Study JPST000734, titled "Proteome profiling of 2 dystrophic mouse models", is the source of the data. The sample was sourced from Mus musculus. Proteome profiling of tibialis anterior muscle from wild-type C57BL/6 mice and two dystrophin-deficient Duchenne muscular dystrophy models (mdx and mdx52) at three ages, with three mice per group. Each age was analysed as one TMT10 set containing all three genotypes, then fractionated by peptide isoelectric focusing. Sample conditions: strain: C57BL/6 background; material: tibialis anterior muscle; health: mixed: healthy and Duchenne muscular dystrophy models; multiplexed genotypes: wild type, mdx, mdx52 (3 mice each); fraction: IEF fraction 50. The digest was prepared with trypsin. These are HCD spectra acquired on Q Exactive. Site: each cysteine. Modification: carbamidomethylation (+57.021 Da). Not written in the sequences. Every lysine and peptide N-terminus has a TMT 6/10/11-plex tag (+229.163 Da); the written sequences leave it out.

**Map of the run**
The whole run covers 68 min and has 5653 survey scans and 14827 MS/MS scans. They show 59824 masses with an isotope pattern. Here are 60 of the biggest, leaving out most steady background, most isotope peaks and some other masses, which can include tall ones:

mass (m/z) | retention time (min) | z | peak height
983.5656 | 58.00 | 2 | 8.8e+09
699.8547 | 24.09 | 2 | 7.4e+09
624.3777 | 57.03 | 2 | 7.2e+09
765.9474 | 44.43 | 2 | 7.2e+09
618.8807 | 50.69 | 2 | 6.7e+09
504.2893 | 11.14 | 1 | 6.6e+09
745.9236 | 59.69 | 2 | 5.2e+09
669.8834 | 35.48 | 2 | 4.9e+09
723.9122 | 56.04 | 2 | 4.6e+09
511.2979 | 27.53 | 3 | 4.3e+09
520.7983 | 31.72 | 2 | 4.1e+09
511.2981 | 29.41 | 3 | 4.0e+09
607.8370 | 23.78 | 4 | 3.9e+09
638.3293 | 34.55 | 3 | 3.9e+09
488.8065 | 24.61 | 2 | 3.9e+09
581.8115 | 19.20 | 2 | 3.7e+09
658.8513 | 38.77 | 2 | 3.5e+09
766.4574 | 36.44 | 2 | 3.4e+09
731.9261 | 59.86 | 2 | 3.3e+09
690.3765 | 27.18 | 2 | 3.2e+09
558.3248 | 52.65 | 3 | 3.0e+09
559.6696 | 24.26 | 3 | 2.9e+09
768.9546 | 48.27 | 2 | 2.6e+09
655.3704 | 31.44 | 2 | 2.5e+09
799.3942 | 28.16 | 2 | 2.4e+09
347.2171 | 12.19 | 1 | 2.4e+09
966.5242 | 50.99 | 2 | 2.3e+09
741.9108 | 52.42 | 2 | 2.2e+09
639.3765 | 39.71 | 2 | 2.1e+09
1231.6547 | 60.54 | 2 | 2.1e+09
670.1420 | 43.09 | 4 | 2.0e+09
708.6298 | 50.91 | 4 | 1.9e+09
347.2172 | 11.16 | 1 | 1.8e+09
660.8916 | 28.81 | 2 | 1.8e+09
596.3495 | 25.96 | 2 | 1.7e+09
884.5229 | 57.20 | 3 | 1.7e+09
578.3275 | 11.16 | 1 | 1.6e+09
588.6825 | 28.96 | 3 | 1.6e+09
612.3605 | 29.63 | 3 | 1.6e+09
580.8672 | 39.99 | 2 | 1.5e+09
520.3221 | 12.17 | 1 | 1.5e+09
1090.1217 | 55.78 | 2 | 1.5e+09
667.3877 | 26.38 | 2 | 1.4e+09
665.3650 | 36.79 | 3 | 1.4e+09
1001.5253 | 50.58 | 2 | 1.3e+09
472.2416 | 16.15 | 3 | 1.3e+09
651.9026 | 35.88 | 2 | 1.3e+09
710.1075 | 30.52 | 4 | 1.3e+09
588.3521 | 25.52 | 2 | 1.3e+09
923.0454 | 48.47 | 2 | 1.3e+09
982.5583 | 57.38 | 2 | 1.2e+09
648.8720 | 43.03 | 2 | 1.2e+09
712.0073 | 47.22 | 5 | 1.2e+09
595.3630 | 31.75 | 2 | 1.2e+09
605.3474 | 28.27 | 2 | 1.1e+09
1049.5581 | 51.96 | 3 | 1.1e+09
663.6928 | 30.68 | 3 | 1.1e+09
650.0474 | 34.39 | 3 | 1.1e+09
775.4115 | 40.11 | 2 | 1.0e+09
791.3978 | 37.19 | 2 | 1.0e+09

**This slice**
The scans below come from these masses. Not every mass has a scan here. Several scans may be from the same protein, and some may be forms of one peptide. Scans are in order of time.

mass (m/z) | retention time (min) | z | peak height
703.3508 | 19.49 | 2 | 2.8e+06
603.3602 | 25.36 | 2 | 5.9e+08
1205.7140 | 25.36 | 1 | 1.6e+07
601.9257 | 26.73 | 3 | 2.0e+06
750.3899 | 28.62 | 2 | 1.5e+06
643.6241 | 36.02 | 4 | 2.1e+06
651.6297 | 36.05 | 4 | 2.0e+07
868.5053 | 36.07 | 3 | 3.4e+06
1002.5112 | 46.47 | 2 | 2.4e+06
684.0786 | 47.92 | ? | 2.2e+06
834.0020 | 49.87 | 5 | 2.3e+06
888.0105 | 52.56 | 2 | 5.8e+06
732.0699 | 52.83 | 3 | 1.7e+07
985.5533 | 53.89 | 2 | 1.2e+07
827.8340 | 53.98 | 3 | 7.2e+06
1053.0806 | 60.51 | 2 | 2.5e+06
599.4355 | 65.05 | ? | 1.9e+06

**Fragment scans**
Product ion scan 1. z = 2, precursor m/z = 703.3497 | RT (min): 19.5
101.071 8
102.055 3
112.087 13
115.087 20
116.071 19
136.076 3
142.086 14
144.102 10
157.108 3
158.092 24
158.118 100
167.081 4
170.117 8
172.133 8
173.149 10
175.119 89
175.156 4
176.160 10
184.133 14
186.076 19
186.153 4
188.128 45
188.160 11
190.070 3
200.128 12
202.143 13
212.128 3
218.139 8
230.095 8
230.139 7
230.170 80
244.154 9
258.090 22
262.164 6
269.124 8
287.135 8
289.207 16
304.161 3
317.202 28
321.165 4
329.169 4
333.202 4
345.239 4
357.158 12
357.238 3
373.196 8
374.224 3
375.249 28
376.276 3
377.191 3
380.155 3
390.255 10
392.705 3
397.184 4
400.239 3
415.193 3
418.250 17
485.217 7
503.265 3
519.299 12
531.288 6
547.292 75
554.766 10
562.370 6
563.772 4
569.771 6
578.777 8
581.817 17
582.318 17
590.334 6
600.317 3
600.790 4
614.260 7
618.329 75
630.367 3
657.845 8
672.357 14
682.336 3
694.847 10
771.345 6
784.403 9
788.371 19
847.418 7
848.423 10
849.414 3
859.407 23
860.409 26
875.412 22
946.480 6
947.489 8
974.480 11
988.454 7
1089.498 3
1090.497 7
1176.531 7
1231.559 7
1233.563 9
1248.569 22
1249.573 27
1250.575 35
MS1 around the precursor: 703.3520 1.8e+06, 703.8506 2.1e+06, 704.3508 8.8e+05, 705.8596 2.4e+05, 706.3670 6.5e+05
Shortlist:
1. STEAPCVQER [99%]
From: Alpha-protein kinase 3 (Alpk3, Q924C5)
Annotated peaks:
175.119	y1
304.161	y2
531.288	y4
788.371	y6
859.407	y7
988.454	y8
1089.498	y9
317.202	b1
418.250	b2
547.292	b3
618.329	b4
875.412	b6
974.480	b7
157.108	y1-H2O
158.092	y1-NH3
287.135	y2-NH3
415.193	y3-NH3
771.345	y6-NH3
400.239	b2-H2O
600.317	b4-H2O
289.207	a1
390.255	a2
519.299	a3
590.334	a4
847.418	a6
946.480	a7
357.158	internal PCV
485.217	internal PCVQ
614.260	internal PCVQE
101.071	imm Q
102.055	imm E
112.087	imm R-NH3
230.170	cleaved tag
860.409	y7 13C

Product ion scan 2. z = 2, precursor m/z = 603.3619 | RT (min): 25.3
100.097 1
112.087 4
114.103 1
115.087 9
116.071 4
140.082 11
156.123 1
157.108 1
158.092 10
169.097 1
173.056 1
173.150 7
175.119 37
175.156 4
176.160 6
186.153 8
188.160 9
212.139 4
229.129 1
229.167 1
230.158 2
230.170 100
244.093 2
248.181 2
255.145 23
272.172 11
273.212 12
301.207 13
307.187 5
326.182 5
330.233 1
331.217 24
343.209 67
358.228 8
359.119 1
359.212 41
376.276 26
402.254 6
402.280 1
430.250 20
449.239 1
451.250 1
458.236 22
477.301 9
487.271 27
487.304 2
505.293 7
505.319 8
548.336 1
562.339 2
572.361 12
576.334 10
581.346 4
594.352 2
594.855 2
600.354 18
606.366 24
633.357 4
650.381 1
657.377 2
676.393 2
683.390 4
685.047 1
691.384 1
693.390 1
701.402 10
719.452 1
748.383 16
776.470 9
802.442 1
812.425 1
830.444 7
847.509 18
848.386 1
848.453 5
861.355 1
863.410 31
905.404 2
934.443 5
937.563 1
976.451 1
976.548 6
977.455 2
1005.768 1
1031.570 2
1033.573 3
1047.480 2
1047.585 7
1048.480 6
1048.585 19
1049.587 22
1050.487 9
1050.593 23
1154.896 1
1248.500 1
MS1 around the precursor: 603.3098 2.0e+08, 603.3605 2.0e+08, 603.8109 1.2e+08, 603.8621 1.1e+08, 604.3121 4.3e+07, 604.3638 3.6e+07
Shortlist:
1. EAGITEK [99%]
From: Triosephosphate isomerase (Tpi1, P17751)
Annotated peaks:
376.276	y1
505.319	y2
606.366	y3
719.452	y4
776.470	y5
847.509	y6
359.212	b1
430.250	b2
487.271	b3
600.354	b4
701.402	b5
830.444	b6
487.304	y2-H2O
683.390	b5-H2O
331.217	a1
402.254	a2
572.361	a4
594.352	p-H2O++
230.170	cleaved tag
594.855	p-H2O++ 13C

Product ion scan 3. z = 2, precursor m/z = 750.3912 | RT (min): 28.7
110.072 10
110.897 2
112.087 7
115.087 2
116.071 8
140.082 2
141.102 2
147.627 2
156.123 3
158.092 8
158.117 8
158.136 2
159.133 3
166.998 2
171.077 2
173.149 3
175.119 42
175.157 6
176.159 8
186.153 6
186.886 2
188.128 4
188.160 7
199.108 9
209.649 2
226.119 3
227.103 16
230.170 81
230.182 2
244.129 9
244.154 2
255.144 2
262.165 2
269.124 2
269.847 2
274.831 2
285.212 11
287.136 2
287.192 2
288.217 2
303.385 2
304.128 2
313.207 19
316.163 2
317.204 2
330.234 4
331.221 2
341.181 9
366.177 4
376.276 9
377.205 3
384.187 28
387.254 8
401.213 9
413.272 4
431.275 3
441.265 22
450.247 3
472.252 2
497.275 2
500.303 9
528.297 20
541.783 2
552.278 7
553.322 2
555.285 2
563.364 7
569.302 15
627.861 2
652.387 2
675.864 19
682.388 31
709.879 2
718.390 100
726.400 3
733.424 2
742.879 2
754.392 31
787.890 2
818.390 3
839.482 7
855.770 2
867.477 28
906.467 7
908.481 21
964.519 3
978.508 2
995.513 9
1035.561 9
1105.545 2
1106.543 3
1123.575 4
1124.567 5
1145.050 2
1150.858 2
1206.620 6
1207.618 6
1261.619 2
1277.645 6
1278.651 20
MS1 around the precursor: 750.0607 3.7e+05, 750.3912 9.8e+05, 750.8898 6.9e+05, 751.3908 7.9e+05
Shortlist:
1. M[Oxidation]QSPELPAPER [99%]
From: Protein scribble homolog (Scrib, Q80U72)
Annotated peaks:
175.119	y1
401.213	y3
472.252	y4
569.302	y5
682.388	y6
908.481	y8
995.513	y9
1123.575	y10
377.205	b1
818.390	b5
158.092	y1-NH3
287.136	y2-NH3
384.187	y3-NH3
552.278	y5-NH3
1106.543	y10-NH3
441.265	b2-CH4SO
528.297	b3-CH4SO
754.392	b5-CH4SO
867.477	b6-CH4SO
1035.561	b8-CH4SO
718.390	p-CH4SO++
112.087	imm R-NH3
230.170	cleaved tag

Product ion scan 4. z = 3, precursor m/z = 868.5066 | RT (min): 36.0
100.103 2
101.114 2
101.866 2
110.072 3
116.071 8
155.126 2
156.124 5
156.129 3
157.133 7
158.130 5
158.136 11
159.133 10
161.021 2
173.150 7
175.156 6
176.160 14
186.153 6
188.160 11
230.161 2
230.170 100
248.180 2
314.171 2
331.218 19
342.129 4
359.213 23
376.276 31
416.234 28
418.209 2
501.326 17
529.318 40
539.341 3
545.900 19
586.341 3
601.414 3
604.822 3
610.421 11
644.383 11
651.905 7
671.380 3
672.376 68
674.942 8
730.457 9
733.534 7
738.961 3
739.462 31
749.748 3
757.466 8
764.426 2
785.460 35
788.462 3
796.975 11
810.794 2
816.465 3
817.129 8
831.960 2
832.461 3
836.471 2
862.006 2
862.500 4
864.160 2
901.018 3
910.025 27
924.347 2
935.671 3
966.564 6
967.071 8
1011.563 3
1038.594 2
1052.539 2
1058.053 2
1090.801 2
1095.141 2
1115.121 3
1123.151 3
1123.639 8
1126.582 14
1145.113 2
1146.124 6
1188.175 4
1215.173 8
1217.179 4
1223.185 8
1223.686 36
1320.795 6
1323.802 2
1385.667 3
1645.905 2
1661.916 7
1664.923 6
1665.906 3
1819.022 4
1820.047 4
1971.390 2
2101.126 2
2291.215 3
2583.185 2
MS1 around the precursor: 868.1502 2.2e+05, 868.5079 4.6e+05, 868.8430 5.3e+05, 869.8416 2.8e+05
Shortlist:
1. EGLE[Methyl]LPEDEEEKKK [90%]
From: Heat shock protein HSP 90-beta (Hsp90ab1, P11499) (or a close relative)
Annotated peaks:
376.276	y1
733.534	y2
1090.801	y3
545.900	y3++
610.421	y4++
674.942	y5++
739.462	y6++
796.975	y7++
910.025	y9++
966.564	y10++
1123.151	y13++
359.213	b1
416.234	b2
529.318	b3
672.376	b4
785.460	b5
1011.563	b7
1126.582	b8
601.414	y4-H2O++
730.457	y6-H2O++
788.462	y7-NH3++
901.018	y9-H2O++
331.218	a1
501.326	a3
644.383	a4
757.466	a5
862.500	p-H2O+++
314.171	internal GLE[Methyl]
342.129	internal PED
230.170	cleaved tag
967.071	y10++ 13C

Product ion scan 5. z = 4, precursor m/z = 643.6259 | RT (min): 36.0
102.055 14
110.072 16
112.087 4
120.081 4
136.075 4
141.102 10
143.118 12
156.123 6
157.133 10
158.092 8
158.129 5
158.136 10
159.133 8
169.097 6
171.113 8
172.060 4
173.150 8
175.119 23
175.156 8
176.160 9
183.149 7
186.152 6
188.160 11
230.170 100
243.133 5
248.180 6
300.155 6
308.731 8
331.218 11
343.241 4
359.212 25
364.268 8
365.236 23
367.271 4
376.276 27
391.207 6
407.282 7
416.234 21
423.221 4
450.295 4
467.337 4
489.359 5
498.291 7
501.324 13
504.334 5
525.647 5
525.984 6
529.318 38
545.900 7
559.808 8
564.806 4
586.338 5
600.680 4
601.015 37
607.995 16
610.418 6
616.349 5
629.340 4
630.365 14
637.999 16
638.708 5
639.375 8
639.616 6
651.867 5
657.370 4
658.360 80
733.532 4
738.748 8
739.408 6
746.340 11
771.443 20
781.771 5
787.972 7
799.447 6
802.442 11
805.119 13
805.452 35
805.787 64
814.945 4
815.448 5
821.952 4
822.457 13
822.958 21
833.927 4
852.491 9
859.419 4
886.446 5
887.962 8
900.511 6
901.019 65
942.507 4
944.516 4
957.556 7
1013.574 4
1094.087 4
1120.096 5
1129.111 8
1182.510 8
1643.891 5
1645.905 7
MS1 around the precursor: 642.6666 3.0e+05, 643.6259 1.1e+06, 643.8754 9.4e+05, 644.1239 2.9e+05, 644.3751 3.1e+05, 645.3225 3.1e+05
Relative to scan 4, this peptide measures about 32.02 Da lighter. Recurring here: scan 4's b1, b2, b3, y1, y2, y3++ and y4++.
Shortlist:
1. EGLELPED[Dehydrated]EEEKKK [80%]
2. EGLELPEDE[Dehydrated]EEKKK [5%]
3. EGLELPEDEE[Dehydrated]EKKK [5%]
From: Heat shock protein HSP 90-beta (Hsp90ab1, P11499) (or a close relative)
Annotated peaks for the leading candidate:
376.276	y1
733.532	y2
367.271	y2++
545.900	y3++
364.268	y3+++
610.418	y4++
407.282	y4+++
450.295	y5+++
787.972	y7++
525.647	y7+++
852.491	y8++
901.019	y9++
601.015	y9+++
957.556	y10++
638.708	y10+++
359.212	b1
416.234	b2
529.318	b3
658.360	b4
771.443	b5
1013.574	y11-NH3++
331.218	a1
501.324	a3
630.365	a4
300.155	internal GLE
616.349	internal EEK
102.055	imm E
230.170	cleaved tag
525.984	y7+++ 13C

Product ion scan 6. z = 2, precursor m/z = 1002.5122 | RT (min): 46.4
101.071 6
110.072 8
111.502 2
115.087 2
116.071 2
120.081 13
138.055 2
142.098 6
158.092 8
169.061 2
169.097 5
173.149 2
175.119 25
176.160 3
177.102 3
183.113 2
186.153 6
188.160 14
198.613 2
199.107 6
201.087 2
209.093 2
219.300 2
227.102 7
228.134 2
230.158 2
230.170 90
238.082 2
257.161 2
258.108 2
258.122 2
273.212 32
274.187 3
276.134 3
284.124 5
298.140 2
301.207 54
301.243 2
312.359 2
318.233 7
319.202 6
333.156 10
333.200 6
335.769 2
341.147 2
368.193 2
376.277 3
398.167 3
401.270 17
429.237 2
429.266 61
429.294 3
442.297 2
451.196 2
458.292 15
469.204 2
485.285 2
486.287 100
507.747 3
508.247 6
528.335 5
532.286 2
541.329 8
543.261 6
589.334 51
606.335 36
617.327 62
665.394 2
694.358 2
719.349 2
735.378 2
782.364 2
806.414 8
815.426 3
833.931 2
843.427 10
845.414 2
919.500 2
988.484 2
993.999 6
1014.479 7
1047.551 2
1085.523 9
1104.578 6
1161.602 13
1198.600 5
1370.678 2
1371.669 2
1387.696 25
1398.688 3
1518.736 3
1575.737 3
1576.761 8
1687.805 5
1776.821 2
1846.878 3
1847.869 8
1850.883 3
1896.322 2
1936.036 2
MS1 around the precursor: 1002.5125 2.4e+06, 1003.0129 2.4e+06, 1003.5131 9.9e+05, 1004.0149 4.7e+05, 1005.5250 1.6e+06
Shortlist:
1. AQGMPEGGGALAEGFQVR [99%]
From: Mitofusin-2 (Mfn2, Q80U63)
Annotated peaks:
175.119	y1
274.187	y2
606.335	y5
735.378	y6
806.414	y7
919.500	y8
1047.551	y10
1104.578	y11
1161.602	y12
1387.696	y14
694.358	y14++
1518.736	y15
301.207	b1
429.266	b2
486.287	b3
617.327	b4
843.427	b6
1014.479	b9
1085.523	b10
1198.600	b11
1398.688	b13
158.092	y1-NH3
257.161	y2-NH3
532.286	y4-NH3
1370.678	y14-NH3
273.212	a1
401.270	a2
458.292	a3
589.334	a4
815.426	a6
993.999	p-NH3++
199.107	internal PE-CO
201.087	internal AE
209.093	internal PE-H2O
227.102	internal PE
228.134	internal QV
258.108	internal AEG
276.134	internal FQ
284.124	internal PEG
333.156	internal GFQ
341.147	internal PEGG
398.167	internal PEGGG
469.204	internal PEGGGA
101.071	imm Q
120.081	imm F
230.170	cleaved tag

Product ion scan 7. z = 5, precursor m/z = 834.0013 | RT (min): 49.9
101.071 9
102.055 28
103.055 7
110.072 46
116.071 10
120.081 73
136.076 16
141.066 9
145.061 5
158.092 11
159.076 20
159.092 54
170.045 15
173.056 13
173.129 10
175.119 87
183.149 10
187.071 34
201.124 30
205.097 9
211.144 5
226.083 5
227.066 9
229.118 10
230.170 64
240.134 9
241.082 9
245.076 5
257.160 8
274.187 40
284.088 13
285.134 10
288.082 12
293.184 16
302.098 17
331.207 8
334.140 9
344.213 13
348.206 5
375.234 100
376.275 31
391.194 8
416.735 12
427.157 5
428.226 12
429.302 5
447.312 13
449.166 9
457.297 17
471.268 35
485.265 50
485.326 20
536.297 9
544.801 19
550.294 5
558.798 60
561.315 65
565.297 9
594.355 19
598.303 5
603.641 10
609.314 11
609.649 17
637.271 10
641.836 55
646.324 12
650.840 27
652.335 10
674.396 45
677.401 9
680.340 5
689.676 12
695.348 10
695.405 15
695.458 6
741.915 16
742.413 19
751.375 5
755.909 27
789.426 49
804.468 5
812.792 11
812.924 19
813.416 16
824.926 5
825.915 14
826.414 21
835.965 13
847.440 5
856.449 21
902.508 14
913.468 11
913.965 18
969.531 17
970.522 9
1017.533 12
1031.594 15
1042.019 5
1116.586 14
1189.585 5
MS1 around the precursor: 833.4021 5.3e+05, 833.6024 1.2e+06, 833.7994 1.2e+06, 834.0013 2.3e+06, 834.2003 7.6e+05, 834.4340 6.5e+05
Shortlist:
1. NLHTHHFPSPLSNNQEVSAFGEDGEGDDLDLWTVR via the M+3 peak [99%]
From: Stromal cell-derived factor 2-like protein 1 (Sdf2l1, Q9ESP1)
Annotated peaks:
175.119	y1
274.187	y2
375.234	y3
561.315	y4
674.396	y5
789.426	y6
902.508	y7
1017.533	y8
1189.585	y10
344.213	b1
457.297	b2
594.355	b3
695.405	b4
348.206	b4++
416.735	b5++
485.265	b6++
1116.586	b7
558.798	b7++
650.840	b9++
755.909	b11++
856.449	b13++
913.468	b14++
609.314	b14+++
1042.019	b16++
158.092	y1-NH3
257.160	y2-NH3
641.836	b9-H2O++
847.440	b13-H2O++
429.302	a2
141.066	internal SA-H2O
145.061	internal DG-CO
159.076	internal SA
173.056	internal DG
173.129	internal LS-CO
183.149	internal PL-CO
187.071	internal GE
201.124	internal LS
205.097	internal FG
211.144	internal PL
227.066	internal ED-H2O
229.118	internal EV
245.076	internal ED
284.088	internal GED-H2O
285.134	internal HF
288.082	internal GDD
302.098	internal GED
334.140	internal FGE
449.166	internal FGED
101.071	imm Q
102.055	imm E
110.072	imm H
120.081	imm F
159.092	imm W
230.170	cleaved tag
609.649	b14+++ 13C
913.965	b14++ 13C

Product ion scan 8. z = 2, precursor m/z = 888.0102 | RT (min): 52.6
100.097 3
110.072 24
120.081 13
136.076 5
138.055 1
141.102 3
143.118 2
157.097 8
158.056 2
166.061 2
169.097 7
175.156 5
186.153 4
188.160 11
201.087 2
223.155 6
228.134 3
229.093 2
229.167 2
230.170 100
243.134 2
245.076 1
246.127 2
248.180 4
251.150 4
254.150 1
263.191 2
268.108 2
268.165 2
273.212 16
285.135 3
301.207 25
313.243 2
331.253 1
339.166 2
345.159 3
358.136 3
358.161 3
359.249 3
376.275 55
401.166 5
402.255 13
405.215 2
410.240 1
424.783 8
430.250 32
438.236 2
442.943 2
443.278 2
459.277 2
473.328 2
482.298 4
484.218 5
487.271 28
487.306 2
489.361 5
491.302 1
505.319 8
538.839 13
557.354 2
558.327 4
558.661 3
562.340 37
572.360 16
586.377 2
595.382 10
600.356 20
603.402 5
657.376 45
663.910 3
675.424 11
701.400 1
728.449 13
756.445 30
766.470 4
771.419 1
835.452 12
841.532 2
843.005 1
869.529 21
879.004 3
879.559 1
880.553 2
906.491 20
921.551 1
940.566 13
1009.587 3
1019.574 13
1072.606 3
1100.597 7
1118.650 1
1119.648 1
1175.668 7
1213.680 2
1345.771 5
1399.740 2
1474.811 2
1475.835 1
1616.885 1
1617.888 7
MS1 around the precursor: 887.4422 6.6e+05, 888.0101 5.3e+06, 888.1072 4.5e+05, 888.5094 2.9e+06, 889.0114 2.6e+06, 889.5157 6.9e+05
Shortlist:
1. AEGLGVIACIGEK [99%]
From: Triosephosphate isomerase (Tpi1, P17751)
Annotated peaks:
376.275	y1
505.319	y2
562.340	y3
675.424	y4
835.452	y5
906.491	y6
1019.574	y7
1118.650	y8
1175.668	y9
1345.771	y11
1474.811	y12
301.207	b1
430.250	b2
487.271	b3
600.356	b4
657.376	b5
756.445	b6
869.529	b7
940.566	b8
1100.597	b9
1213.680	b10
1399.740	b12
359.249	y1-NH3
487.306	y2-H2O
273.212	a1
402.255	a2
459.277	a3
572.360	a4
728.449	a6
841.532	a7
1072.606	a9
879.004	p-H2O++
157.097	internal GV
228.134	internal GLG
345.159	internal IAC
230.170	cleaved tag
1119.648	y8 13C

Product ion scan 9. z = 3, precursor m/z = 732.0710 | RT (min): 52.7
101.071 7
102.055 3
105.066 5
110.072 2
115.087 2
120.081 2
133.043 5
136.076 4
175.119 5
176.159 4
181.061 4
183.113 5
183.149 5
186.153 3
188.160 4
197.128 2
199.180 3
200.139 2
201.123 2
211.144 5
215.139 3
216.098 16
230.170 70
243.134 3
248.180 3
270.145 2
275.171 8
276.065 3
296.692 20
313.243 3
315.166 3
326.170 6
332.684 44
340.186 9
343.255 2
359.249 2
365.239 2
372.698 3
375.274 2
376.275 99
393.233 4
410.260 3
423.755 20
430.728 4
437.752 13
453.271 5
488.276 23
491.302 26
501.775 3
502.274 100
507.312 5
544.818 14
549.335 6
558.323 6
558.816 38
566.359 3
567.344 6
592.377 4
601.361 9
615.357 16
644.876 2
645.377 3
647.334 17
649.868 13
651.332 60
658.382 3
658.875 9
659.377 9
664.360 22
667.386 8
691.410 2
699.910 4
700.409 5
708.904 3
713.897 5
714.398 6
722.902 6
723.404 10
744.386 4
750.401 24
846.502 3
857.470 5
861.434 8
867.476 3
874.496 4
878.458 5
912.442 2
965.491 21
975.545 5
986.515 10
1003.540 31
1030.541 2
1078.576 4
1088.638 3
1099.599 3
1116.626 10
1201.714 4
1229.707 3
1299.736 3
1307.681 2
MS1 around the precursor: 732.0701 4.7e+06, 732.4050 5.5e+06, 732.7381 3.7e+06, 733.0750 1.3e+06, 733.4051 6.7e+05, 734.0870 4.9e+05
Shortlist:
1. YRDPLEIISQVCDK [99%]
From: Immunity-related GTPase family M protein 3 (Igtp, Q9DCE9)
Annotated peaks:
376.275	y1
491.302	y2
651.332	y3
326.170	y3++
750.401	y4
878.458	y5
965.491	y6
1078.576	y7
393.233	b1
549.335	b2
275.171	b2++
664.360	b3
332.684	b3++
874.496	b5
437.752	b5++
1003.540	b6
502.274	b6++
1116.626	b7
558.816	b7++
1229.707	b8
615.357	b8++
658.875	b9++
722.902	b10++
359.249	y1-NH3
861.434	y5-NH3
430.728	y5-H2O++
647.334	b3-NH3
744.386	b4-NH3
372.698	b4-NH3++
857.470	b5-NH3
986.515	b6-NH3
1099.599	b7-NH3
649.868	b9-H2O++
713.897	b10-H2O++
365.239	a1
846.502	a5
975.545	a6
1201.714	a8
183.113	internal IS-H2O
183.149	internal PL-CO
201.123	internal IS
211.144	internal PL
215.139	internal LE-CO
216.098	internal SQ
243.134	internal LE
276.065	internal CD
315.166	internal SQV
340.186	internal PLE
453.271	internal PLEI
101.071	imm Q
102.055	imm E
133.043	imm C(cam)
136.076	imm Y
230.170	cleaved tag
659.377	b9++ 13C
714.398	b10-H2O++ 13C
723.404	b10++ 13C

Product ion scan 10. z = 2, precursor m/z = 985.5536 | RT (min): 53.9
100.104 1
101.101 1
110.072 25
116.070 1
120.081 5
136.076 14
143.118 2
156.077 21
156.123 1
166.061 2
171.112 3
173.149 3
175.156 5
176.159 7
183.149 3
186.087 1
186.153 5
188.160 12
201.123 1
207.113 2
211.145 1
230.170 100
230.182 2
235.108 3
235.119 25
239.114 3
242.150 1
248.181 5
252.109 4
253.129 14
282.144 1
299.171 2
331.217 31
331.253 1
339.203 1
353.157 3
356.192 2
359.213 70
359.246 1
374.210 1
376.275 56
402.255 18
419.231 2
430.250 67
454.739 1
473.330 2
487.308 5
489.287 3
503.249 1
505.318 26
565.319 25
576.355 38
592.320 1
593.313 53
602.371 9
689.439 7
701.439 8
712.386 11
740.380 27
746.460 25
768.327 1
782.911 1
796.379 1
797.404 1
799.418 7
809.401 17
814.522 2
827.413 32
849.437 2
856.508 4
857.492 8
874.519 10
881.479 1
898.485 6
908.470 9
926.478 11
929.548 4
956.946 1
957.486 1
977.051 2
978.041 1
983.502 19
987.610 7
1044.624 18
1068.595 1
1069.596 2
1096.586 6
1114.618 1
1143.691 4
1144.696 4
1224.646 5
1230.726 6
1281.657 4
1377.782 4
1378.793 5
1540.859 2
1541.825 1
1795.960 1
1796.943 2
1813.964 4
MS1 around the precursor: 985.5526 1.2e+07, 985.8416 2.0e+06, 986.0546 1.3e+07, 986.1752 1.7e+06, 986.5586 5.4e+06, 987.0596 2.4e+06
Shortlist:
1. EAYFSVGLQGIAEK [99%]
From: Presequence protease, mitochondrial (Pitrm1, Q8K411)
Annotated peaks:
376.275	y1
505.318	y2
576.355	y3
689.439	y4
746.460	y5
874.519	y6
987.610	y7
1044.624	y8
1143.691	y9
1230.726	y10
1377.782	y11
1540.859	y12
359.213	b1
430.250	b2
593.313	b3
740.380	b4
827.413	b5
926.478	b6
983.502	b7
1096.586	b8
1224.646	b9
1281.657	b10
359.246	y1-NH3
487.308	y2-H2O
856.508	y6-H2O
857.492	y6-NH3
809.401	b5-H2O
908.470	b6-H2O
331.217	a1
402.255	a2
565.319	a3
712.386	a4
799.418	a5
898.485	a6
1068.595	a8
143.118	internal GL-CO
171.112	internal GL
186.087	internal QG
207.113	internal AY-CO
235.108	internal AY
242.150	internal LQ
299.171	internal GLQ
356.192	internal GLQG
120.081	imm F
136.076	imm Y
230.170	cleaved tag
1144.696	y9 13C
1378.793	y11 13C

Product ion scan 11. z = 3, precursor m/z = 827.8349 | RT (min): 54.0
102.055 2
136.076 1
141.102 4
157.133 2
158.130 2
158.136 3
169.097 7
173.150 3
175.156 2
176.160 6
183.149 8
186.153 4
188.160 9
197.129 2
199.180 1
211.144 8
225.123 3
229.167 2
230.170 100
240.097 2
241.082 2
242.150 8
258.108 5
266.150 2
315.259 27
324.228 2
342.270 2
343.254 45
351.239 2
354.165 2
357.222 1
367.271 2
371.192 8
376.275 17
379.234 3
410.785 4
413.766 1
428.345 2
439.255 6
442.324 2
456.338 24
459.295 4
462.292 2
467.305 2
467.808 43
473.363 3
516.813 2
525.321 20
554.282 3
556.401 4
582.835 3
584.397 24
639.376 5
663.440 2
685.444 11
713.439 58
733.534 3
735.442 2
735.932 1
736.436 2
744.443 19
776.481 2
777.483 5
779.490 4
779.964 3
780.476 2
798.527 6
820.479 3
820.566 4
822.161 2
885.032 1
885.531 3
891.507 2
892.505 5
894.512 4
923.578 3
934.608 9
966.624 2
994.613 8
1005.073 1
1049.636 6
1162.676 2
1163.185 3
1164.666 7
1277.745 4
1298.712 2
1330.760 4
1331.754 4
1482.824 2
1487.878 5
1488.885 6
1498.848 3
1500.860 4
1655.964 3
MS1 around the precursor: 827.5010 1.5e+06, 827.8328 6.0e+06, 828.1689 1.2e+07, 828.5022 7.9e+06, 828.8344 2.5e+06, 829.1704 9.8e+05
Shortlist:
1. ILQELPAPLLDDNSKK [99%]
From: Elongator complex protein 4 (Elp4, Q9ER73)
Annotated peaks:
376.275	y1
733.534	y2
367.271	y2++
820.566	y3
410.785	y3++
934.608	y4
467.808	y4++
1049.636	y5
525.321	y5++
1164.666	y6
582.835	y6++
1277.745	y7
639.376	y7++
1487.878	y9
744.443	y9++
779.964	y10++
1655.964	y11
885.032	y12++
343.254	b1
456.338	b2
584.397	b3
713.439	b4
923.578	b6
994.613	b7
459.295	y4-NH3++
516.813	y5-NH3++
735.442	y9-H2O++
735.932	y9-NH3++
1005.073	y14-NH3++
315.259	a1
428.345	a2
556.401	a3
685.444	a4
966.624	a7
822.161	p-NH3+++
141.102	internal PA-CO
169.097	internal PA
183.149	internal LP-CO
211.144	internal LP
240.097	internal QE-H2O
242.150	internal LQ
258.108	internal QE
266.150	internal PAP
324.228	internal PLL
371.192	internal LQE
379.234	internal LPAP
439.255	internal PLLD
554.282	internal PLLDD
102.055	imm E
230.170	cleaved tag
1488.885	y9 13C

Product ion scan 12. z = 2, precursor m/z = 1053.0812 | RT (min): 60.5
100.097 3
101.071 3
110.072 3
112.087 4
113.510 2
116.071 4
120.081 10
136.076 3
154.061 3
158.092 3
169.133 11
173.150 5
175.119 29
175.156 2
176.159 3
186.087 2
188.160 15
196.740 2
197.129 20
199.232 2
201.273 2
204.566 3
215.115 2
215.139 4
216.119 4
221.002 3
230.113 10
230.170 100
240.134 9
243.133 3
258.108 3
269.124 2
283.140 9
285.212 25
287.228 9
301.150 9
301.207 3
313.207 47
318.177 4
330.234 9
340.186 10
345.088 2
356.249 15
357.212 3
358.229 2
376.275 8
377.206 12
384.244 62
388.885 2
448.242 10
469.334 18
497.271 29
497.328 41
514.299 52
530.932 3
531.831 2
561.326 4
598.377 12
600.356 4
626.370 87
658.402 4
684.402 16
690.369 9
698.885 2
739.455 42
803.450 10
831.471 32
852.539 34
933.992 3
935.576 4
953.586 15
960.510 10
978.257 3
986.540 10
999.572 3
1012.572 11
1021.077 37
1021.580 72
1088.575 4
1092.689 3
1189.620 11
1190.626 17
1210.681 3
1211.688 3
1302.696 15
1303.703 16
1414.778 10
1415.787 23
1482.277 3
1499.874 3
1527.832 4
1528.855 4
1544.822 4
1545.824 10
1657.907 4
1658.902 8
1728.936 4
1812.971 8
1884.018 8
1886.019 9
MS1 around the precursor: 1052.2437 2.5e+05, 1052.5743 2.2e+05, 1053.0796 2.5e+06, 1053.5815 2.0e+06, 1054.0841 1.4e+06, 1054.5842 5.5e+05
Shortlist:
1. M[Oxidation]ALELLTQEFGIPVE[Methyl]R [90%]
From: Alanine--tRNA ligase, cytoplasmic (Aars1, Q8BGQ7)
Annotated peaks:
175.119	y1
318.177	y2
514.299	y4
684.402	y6
831.471	y7
960.510	y8
1088.575	y9
1189.620	y10
1302.696	y11
1415.787	y12
1544.822	y13
1657.907	y14
1728.936	y15
377.206	b1
448.242	b2
561.326	b3
690.369	b4
803.450	b5
158.092	y1-NH3
301.150	y2-NH3
497.271	y4-NH3
384.244	b2-CH4SO
497.328	b3-CH4SO
626.370	b4-CH4SO
739.455	b5-CH4SO
852.539	b6-CH4SO
953.586	b7-CH4SO
999.572	b7-H2O
1210.681	b9-CH4SO
1414.778	b11-CH4SO
1021.077	p-CH4SO++
340.186	internal PVE[Methyl]
101.071	imm Q
112.087	imm R-NH3
120.081	imm F
230.170	cleaved tag
1021.580	p-CH4SO++ 13C
1211.688	b9-CH4SO 13C
1303.703	y11 13C

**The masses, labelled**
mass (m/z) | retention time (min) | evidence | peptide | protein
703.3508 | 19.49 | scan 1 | STEAPCVQER | Alpk3
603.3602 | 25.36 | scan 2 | EAGITEK | Tpi1
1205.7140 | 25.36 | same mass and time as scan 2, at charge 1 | EAGITEK | Tpi1
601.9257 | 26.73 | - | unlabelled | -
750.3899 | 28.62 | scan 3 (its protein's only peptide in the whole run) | M[Oxidation]QSPELPAPER | Scrib (rests on one peptide)
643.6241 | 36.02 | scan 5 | EGLELPED[Dehydrated]EEEKKK (site uncertain) | Hsp90ab1 (or a close relative)
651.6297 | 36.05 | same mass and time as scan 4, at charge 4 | EGLE[Methyl]LPEDEEEKKK | Hsp90ab1 (or a close relative)
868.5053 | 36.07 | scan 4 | EGLE[Methyl]LPEDEEEKKK | Hsp90ab1 (or a close relative)
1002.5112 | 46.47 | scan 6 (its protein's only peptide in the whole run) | AQGMPEGGGALAEGFQVR | Mfn2 (rests on one peptide)
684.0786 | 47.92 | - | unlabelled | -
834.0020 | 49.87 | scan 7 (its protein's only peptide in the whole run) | NLHTHHFPSPLSNNQEVSAFGEDGEGDDLDLWTVR via the M+3 peak | Sdf2l1 (rests on one peptide)
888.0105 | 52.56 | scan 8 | AEGLGVIACIGEK | Tpi1
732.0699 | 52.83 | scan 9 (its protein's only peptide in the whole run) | YRDPLEIISQVCDK | Igtp (rests on one peptide)
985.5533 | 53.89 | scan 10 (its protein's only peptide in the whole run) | EAYFSVGLQGIAEK | Pitrm1 (rests on one peptide)
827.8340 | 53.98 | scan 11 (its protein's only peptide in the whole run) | ILQELPAPLLDDNSKK | Elp4 (rests on one peptide)
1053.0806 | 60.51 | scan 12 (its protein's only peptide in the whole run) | M[Oxidation]ALELLTQEFGIPVE[Methyl]R | Aars1 (rests on one peptide)
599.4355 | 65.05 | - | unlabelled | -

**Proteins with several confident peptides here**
- Scans 2 and 8: 2 peptides of Triosephosphate isomerase (Tpi1, P17751). These scans cover residues 119-131 and 136-142 of its 249 residues.